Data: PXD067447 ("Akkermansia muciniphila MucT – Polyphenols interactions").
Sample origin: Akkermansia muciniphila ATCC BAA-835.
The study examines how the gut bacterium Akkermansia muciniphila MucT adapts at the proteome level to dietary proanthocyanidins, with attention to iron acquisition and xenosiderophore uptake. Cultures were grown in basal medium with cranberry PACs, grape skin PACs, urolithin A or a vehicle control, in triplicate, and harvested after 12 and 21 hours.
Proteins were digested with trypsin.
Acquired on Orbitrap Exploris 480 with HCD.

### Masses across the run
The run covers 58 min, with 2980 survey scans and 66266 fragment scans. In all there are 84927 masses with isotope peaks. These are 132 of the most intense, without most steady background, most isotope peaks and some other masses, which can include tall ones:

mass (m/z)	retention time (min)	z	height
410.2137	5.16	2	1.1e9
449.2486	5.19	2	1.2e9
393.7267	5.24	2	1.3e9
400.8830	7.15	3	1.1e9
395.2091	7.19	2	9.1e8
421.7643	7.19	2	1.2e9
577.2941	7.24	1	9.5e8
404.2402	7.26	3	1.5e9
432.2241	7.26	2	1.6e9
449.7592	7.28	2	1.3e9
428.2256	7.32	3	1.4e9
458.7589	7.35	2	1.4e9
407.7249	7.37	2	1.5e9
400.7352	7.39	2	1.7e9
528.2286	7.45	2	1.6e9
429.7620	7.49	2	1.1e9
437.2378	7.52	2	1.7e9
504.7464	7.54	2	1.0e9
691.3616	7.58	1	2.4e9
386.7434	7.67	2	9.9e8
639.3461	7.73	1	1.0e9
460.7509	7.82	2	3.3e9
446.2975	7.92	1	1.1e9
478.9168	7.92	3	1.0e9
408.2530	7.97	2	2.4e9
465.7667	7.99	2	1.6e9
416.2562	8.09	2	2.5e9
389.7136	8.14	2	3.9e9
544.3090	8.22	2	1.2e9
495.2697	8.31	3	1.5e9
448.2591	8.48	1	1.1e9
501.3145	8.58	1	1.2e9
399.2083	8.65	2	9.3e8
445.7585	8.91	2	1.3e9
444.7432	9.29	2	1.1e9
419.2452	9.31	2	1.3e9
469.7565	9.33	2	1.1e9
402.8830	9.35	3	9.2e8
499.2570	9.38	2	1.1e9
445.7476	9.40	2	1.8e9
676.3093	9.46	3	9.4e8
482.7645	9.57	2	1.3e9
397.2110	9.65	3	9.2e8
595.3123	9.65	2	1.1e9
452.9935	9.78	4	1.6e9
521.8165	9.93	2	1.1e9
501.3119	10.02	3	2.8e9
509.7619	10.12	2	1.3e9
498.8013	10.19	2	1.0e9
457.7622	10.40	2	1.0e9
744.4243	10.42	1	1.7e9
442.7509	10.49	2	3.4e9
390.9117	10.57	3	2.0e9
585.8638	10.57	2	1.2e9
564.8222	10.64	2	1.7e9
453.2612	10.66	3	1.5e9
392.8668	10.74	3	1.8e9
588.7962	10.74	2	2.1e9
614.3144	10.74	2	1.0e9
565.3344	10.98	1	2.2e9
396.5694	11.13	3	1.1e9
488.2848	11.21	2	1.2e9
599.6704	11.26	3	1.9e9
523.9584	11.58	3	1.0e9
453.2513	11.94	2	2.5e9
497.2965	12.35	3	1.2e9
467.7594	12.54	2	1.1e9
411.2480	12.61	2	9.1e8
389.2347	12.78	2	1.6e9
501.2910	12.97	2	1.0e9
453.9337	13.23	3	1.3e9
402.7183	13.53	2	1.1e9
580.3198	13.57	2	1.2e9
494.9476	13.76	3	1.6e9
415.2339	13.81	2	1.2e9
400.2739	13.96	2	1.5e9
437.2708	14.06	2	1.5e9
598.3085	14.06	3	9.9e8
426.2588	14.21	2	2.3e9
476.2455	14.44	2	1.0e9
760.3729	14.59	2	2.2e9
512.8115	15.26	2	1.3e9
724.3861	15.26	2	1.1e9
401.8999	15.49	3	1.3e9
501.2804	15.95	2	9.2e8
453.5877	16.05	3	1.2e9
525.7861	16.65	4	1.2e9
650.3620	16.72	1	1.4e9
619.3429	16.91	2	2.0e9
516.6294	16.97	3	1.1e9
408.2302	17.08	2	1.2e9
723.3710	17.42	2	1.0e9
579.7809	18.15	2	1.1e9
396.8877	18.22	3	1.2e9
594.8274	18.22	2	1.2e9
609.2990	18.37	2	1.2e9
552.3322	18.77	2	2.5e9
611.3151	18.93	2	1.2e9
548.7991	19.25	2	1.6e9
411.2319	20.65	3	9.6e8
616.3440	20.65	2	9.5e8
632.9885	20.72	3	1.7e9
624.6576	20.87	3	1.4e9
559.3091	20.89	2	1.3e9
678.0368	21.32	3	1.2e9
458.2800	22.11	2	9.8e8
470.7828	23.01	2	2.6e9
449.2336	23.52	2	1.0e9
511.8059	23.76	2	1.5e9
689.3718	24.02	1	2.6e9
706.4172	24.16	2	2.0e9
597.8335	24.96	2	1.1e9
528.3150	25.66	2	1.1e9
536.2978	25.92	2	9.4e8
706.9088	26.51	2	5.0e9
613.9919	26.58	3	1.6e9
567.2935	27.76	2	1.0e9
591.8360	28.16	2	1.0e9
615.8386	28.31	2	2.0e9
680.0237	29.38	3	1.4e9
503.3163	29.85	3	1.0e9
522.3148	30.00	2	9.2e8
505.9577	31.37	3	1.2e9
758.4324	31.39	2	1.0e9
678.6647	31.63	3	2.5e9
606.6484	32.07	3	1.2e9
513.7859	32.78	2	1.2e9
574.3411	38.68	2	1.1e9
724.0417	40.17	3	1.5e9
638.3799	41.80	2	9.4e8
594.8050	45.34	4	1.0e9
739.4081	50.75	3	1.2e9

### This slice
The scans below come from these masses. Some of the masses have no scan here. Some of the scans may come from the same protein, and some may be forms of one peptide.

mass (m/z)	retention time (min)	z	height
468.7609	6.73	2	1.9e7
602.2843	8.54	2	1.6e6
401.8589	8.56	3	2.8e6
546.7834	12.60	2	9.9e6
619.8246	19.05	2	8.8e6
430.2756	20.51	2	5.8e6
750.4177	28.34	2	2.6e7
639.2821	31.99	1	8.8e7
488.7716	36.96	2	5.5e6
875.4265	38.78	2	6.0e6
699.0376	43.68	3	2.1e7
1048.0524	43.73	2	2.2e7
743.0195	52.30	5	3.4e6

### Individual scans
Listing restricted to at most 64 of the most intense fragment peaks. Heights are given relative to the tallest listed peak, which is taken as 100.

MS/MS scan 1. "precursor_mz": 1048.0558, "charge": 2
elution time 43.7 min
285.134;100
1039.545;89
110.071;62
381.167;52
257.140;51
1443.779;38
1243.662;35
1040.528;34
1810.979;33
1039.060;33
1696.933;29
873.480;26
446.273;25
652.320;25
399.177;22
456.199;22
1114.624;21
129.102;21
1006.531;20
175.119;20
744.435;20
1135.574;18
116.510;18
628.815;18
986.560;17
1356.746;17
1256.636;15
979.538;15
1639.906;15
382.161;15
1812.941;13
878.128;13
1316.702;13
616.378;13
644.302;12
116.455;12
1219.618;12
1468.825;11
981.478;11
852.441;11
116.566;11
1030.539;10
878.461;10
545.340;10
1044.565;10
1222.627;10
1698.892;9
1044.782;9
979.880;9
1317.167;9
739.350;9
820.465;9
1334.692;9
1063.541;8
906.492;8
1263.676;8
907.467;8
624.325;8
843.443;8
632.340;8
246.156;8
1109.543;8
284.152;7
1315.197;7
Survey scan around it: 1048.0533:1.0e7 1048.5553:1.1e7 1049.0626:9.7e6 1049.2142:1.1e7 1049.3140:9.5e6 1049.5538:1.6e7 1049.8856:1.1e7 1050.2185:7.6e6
Marked peaks: imm H 110.071, y1 175.119, y2 246.156, a2 257.140, b2 285.134, b3-H2O 381.167, b3 399.177, y4 446.273, b4 456.199, y5 545.340, y6 616.378, a6 624.325, b6 652.320, b7 739.350, y7 744.435, b8 852.441, y8 873.480, b9 981.478, y9 986.560, parent-NH3(2+) 1039.545, b10 1109.543, y10 1114.624, b11 1222.627, y11 1243.662, y12 1356.746, y13 1443.779, y15 1639.906, y16 1696.933, y17 1810.979
ID: HFNGPVSLEQIEQAVSLAR, 0.99
Protein: Nitroreductase (Amuc_2097, B2UPM8)

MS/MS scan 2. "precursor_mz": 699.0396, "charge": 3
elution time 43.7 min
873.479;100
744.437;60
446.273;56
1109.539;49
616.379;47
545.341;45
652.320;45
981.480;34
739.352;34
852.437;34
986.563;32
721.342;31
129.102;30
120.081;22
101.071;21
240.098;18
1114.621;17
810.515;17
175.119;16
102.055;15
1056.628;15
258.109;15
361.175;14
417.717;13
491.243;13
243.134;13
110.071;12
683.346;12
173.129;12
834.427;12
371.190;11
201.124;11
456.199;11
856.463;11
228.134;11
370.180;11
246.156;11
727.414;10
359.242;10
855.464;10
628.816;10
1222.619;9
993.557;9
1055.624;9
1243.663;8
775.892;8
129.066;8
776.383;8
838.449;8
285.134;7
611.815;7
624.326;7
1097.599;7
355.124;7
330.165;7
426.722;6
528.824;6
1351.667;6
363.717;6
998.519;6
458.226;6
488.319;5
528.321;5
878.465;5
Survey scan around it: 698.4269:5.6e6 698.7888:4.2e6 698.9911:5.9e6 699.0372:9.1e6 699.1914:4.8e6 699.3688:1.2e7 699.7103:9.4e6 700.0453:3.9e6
The same neutral mass as scan 1, at another charge and at about the same time. Recurring here: that scan's y4, y5, y6, y7, y8, y9, y10 and y11.
Marked peaks: imm Q 101.071, imm E 102.055, imm H 110.071, imm F 120.081, internal SL-CO 173.129, y1 175.119, internal SL 201.124, internal EQ-H2O 240.098, internal LE 243.134, y2 246.156, internal EQ 258.109, b2 285.134, internal SLE 330.165, y3 359.242, b7-H2O(2+) 361.175, y7-H2O(2+) 363.717, b7(2+) 370.180, internal LEQ 371.190, b8-H2O(2+) 417.717, b8(2+) 426.722, y4 446.273, b4 456.199, internal SLEQ 458.226, b9(2+) 491.243, y5 545.341, b11(2+) 611.815, y6 616.379, a6 624.326, b6 652.320, b7-H2O 721.342, y7-NH3 727.414, b7 739.352, y7 744.437, b8-H2O 834.427, b8 852.437, y8-H2O 855.464, y8 873.479, b9 981.480, y9 986.563, y10-NH3 1097.599, b10 1109.539, y10 1114.621, b11 1222.619, y11 1243.663, b12 1351.667
ID: HFNGPVSLEQIEQAVSLAR, 0.99
Protein: Nitroreductase (Amuc_2097, B2UPM8)

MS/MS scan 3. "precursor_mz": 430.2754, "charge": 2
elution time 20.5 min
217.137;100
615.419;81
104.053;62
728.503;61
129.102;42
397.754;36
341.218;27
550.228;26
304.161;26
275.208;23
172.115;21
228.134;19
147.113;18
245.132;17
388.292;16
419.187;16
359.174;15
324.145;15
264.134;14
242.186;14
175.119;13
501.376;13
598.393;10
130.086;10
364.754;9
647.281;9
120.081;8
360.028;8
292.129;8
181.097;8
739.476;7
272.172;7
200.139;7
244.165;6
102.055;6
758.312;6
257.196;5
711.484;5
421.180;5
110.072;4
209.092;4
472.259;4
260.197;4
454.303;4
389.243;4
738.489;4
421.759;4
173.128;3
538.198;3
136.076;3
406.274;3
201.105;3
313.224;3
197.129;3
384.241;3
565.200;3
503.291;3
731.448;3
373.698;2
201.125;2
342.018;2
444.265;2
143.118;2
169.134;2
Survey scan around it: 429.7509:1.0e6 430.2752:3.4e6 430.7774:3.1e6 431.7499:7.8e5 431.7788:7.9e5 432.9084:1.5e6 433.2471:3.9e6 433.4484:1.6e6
Marked peaks: imm M 104.053, y1-H2O 129.102, y1-NH3 130.086, y1 147.113, internal LN-CO 200.139, a2 217.137, internal LN 228.134, internal LK 242.186, b2 245.132, y2-H2O 257.196, y2 275.208, internal LNL 341.218, b3 359.174, y6(2+) 364.754, y3 388.292, parent-NH3(2+) 421.759, a4 444.265, internal LNLL 454.303, b4 472.259, y4 501.376, y5-NH3 598.393, y5 615.419, y6 728.503
ID: MLNLLKK, 0.99
Protein: Nitroreductase (Amuc_2097, B2UPM8)

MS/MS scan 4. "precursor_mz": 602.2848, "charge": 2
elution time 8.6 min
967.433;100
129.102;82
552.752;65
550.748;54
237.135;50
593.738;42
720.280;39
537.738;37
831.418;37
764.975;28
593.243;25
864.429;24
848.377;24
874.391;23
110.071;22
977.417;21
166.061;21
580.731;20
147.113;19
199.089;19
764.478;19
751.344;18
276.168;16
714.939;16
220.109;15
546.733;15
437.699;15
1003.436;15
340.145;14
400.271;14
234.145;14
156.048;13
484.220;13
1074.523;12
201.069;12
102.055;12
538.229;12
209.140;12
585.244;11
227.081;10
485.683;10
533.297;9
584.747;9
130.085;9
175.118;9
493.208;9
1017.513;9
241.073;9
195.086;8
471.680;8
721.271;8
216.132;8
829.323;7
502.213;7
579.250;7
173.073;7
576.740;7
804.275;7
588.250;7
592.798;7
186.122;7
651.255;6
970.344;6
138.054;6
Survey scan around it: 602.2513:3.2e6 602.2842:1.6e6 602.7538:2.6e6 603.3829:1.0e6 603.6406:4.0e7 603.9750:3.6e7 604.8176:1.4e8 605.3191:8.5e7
Marked peaks: imm E 102.055, imm H 110.071, y1 175.118, a2 209.140, b2 237.135, y2 276.168, b3 340.145, y8(2+) 484.220, y4 533.297, b5-H2O 538.229, y9(2+) 552.752, y6 751.344, y7 864.429, y8 967.433
ID: VHCICDKETR, 0.99
Protein: Nitroreductase (Amuc_2097, B2UPM8)

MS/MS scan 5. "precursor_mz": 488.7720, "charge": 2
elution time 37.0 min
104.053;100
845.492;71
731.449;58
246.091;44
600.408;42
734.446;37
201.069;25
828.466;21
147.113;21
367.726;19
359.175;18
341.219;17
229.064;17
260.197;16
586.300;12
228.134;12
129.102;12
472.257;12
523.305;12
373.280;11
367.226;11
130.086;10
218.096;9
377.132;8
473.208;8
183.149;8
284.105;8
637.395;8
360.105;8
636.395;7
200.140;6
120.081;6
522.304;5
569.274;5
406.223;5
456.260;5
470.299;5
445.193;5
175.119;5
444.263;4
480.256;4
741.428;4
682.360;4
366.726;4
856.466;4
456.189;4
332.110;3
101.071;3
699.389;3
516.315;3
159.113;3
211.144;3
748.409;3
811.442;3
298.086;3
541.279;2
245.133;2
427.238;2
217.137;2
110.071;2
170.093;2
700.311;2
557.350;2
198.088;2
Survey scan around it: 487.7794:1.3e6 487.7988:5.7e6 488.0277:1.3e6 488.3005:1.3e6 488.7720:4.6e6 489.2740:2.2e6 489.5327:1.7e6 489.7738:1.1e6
Marked peaks: imm M 104.053, y1-H2O 129.102, y1-NH3 130.086, y1 147.113, internal LN-CO 200.140, internal ML-CO 217.137, a2 218.096, internal LN 228.134, b2-NH3 229.064, internal ML 245.133, b2 246.091, y2 260.197, internal LNL 341.219, internal NML 359.175, b3-NH3 360.105, y3 373.280, b3 377.132, y4-NH3 470.299, internal MLNL 472.257, parent-NH3(2+) 480.256, y5 600.408, b6-NH3 700.311, y6 731.449, y7-NH3 828.466, y7 845.492
ID: MNMLNLLK, 0.99
Protein: Nitroreductase (Amuc_2097, B2UPM8)

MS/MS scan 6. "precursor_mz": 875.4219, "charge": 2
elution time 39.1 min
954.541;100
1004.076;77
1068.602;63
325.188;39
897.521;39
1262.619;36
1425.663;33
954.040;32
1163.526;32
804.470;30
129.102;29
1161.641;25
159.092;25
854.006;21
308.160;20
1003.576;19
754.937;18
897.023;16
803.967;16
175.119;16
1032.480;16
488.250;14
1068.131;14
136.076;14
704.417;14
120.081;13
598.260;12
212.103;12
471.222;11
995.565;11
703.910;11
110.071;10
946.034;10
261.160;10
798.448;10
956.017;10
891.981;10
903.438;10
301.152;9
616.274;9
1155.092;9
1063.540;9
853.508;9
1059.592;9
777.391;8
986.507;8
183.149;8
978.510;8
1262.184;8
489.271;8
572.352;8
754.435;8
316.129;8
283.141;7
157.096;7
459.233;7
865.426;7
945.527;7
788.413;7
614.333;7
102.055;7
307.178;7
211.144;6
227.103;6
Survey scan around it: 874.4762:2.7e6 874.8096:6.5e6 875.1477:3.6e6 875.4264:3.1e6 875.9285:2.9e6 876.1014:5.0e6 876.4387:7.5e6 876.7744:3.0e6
Marked peaks: imm E 102.055, y1-H2O 129.102, imm Y 136.076, b2 212.103, b3-H2O 307.178, b3-NH3 308.160, b3 325.188, b4-NH3 471.222, b4 488.250, y5 489.271, y8 788.413, y9 903.438, y10 1032.480, y11 1163.526, y13 1425.663
ID: NPIYVMEDDLAAEAAK, 0.99
Protein: KpsF/GutQ family protein (Amuc_0523, B2UNZ1)

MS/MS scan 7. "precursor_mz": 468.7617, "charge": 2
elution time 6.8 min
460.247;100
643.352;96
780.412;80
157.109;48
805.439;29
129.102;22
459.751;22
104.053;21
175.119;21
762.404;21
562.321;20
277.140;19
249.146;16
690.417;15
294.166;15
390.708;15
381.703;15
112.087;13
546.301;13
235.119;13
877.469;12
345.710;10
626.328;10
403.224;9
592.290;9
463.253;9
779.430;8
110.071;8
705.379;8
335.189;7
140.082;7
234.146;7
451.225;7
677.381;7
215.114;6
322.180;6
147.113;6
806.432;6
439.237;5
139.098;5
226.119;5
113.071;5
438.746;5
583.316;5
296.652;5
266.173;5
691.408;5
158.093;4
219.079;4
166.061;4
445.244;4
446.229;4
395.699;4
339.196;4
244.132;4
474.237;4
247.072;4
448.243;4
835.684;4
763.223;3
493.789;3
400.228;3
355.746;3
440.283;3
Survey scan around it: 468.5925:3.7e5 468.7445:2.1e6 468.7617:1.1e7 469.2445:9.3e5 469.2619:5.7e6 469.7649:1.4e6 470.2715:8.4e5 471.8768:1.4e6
Marked peaks: imm H 110.071, imm R-NH3 112.087, y1-H2O 157.109, y1-NH3 158.093, y1 175.119, y2-NH3 215.114, internal HP 235.119, b5-H2O(2+) 244.132, a2 266.173, b2-NH3 277.140, b2 294.166, b6(2+) 296.652, y7(2+) 322.180, b8(2+) 381.703, y8(2+) 390.708, b4 448.243, parent-H2O(2+) 459.751, parent-NH3(2+) 460.247, y6 546.301, b6 592.290, y7-NH3 626.328, y7 643.352, a7 677.381, b7 705.379, b8 762.404, y8 780.412
ID: RHPGGSLGR, 0.99
Protein: KpsF/GutQ family protein (Amuc_0523, B2UNZ1)
Likely co-fragmented peptide: MDKVQTSK, charge 2, m/z 468.74; its peaks: y1 147.113, y2 234.146, b2 247.072, y4 463.253, b4 474.237, y5 562.321, y6 690.417, y7 805.439

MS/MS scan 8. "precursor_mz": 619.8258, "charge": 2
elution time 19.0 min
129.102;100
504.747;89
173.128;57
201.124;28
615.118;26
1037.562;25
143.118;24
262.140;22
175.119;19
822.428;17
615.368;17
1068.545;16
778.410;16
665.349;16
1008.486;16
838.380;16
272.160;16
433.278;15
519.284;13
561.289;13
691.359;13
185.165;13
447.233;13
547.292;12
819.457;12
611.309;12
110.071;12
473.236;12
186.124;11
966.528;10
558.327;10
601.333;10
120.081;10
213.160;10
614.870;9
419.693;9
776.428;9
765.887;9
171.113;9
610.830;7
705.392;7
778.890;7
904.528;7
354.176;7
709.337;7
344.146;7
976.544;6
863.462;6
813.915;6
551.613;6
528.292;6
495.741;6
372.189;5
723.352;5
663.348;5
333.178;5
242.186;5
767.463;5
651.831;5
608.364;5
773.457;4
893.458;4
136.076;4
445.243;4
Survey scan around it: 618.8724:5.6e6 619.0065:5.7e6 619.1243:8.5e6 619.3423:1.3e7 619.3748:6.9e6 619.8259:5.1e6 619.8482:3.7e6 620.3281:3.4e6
Marked peaks: imm H 110.071, a2 143.118, b2 171.113, y2-H2O 213.160, b6(2+) 333.178, internal IDD 344.146, b4-H2O 354.176, b4 372.189, b8(2+) 447.233, b9-H2O(2+) 495.741, b9(2+) 504.747, b5 528.292, b10(2+) 561.289, parent-NH3(2+) 611.309, b6 665.349, b8 893.458, b9 1008.486, y9 1068.545
ID: AVSNRHIDDLV, 0.99
Protein: KpsF/GutQ family protein (Amuc_0523, B2UNZ1)

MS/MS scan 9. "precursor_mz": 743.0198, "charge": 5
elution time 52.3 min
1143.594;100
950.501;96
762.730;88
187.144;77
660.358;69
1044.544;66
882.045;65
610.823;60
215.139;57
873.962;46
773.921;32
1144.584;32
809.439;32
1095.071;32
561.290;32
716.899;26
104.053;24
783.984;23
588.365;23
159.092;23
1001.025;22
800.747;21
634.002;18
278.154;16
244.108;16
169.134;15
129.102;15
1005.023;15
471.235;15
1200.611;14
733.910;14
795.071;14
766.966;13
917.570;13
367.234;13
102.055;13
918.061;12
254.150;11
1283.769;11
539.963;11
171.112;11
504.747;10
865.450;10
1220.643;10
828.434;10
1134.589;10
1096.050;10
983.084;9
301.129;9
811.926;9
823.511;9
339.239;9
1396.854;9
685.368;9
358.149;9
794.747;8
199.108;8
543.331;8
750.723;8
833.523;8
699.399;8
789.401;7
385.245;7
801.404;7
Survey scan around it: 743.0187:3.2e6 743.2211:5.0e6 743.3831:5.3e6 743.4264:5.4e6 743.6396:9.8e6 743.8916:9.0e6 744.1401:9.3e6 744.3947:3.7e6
Relative to scan 8, the neutral mass is about 2472.43 Da heavier. Recurring here: scan 8's b2, b9(2+) and b10(2+).
Marked peaks: imm E 102.055, imm M 104.053, b2 171.112, internal PVG 254.150, internal PVGI 367.234, b9(2+) 504.747, b15(3+) 539.963, b10(2+) 561.290, y16(3+) 588.365, b11(2+) 610.823, b12(2+) 660.358, b13(2+) 716.899, b14(2+) 773.921, y14(2+) 783.984, b15(2+) 809.439, y15(2+) 833.523, b16-NH3(2+) 865.450, b16(2+) 873.962, y16(2+) 882.045, y17(2+) 917.570, y18(2+) 983.084, b11 1220.643, y11 1283.769, y12 1396.854
ID: AVSNRHIDDLVVLNAEMAPVGIIDLQDLARLKLV, 0.90
Protein: KpsF/GutQ family protein (Amuc_0523, B2UNZ1)

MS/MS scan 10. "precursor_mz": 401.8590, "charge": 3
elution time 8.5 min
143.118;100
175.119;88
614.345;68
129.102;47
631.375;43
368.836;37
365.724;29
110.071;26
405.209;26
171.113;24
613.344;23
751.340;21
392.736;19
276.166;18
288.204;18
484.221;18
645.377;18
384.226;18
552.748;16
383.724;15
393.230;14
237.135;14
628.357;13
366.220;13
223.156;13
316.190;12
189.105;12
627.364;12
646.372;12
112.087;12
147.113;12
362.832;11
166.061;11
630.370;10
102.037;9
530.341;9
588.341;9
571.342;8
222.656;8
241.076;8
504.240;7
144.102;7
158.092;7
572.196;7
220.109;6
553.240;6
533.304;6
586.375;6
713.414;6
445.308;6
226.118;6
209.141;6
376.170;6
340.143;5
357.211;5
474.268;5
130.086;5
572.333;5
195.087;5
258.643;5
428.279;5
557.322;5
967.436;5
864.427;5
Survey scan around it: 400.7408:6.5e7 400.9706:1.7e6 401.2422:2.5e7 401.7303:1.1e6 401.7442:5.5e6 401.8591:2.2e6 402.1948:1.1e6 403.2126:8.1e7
Same neutral mass as scan 4, in a different charge state and at about the same time. Recurring here: that scan's y1, y2, y4, y6, y7, y8, y8(2+) and y9(2+).
Marked peaks: imm H 110.071, imm R-NH3 112.087, y1-NH3 158.092, y1 175.119, a2 209.141, b2 237.135, y4-NH3(2+) 258.643, y2 276.166, b3 340.143, y9(3+) 368.836, y6(2+) 376.170, y3 405.209, y8(2+) 484.221, y4 533.304, y9(2+) 552.748, y6 751.340, y7 864.427, y8 967.436
ID: VHCICDKETR, 0.99
Protein: Nitroreductase (Amuc_2097, B2UPM8)

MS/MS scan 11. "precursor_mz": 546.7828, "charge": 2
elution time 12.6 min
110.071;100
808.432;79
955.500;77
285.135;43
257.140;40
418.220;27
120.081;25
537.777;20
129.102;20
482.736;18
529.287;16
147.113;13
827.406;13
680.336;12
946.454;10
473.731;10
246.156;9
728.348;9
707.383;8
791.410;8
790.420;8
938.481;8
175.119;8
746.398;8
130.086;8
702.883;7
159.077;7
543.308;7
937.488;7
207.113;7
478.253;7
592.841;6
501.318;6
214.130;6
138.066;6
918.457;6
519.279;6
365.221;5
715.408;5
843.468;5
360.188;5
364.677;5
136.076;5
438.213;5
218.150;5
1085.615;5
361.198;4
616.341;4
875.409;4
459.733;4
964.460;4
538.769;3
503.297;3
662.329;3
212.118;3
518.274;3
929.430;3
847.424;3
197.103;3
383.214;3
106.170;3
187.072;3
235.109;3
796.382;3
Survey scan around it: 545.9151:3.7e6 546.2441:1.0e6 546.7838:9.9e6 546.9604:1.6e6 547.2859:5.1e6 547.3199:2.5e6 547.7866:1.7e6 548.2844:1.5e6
Marked peaks: imm H 110.071, imm F 120.081, y1-H2O 129.102, y1-NH3 130.086, y1 147.113, y2 218.150, a2 257.140, b2 285.135, b6(2+) 364.677, y3 365.221, b7(2+) 438.213, b8(2+) 473.731, y8(2+) 478.253, parent-H2O(2+) 537.777, y6 707.383, b6 728.348, y7-H2O 790.420, y7-NH3 791.410, y7 808.432, a7 847.424, b7 875.409, a8 918.457, b8-NH3 929.430, y8-H2O 937.488, y8-NH3 938.481, b8 946.454, y8 955.500
ID: HFTARDFAK, 0.99
Protein: KpsF/GutQ family protein (Amuc_0523, B2UNZ1)

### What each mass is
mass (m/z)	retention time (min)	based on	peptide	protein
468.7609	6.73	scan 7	RHPGGSLGR	KpsF/GutQ family protein (B2UNZ1)
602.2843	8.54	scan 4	VHCICDKETR	Nitroreductase (B2UPM8)
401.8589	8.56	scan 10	VHCICDKETR	Nitroreductase (B2UPM8)
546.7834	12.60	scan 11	HFTARDFAK	KpsF/GutQ family protein (B2UNZ1)
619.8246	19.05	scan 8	AVSNRHIDDLV	KpsF/GutQ family protein (B2UNZ1)
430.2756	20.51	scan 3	MLNLLKK	Nitroreductase (B2UPM8)
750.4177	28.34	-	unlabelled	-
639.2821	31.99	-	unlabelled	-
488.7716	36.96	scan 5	MNMLNLLK	Nitroreductase (B2UPM8)
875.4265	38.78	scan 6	NPIYVMEDDLAAEAAK	KpsF/GutQ family protein (B2UNZ1)
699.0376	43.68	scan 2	HFNGPVSLEQIEQAVSLAR	Nitroreductase (B2UPM8)
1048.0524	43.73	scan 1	HFNGPVSLEQIEQAVSLAR	Nitroreductase (B2UPM8)
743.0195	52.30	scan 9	AVSNRHIDDLVVLNAEMAPVGIIDLQDLARLKLV	KpsF/GutQ family protein (B2UNZ1)

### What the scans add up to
- Scans 1, 2, 3, 4, 5 and 10: 4 peptides of Nitroreductase (Amuc_2097, B2UPM8). These scans cover residues 1-9, 175-193 and 206-215 of its 334 residues.
- Scans 6, 7, 8, 9 and 11: 5 peptides of KpsF/GutQ family protein (Amuc_0523, B2UNZ1). These scans cover residues 177-194 and 274-323 of its 323 residues.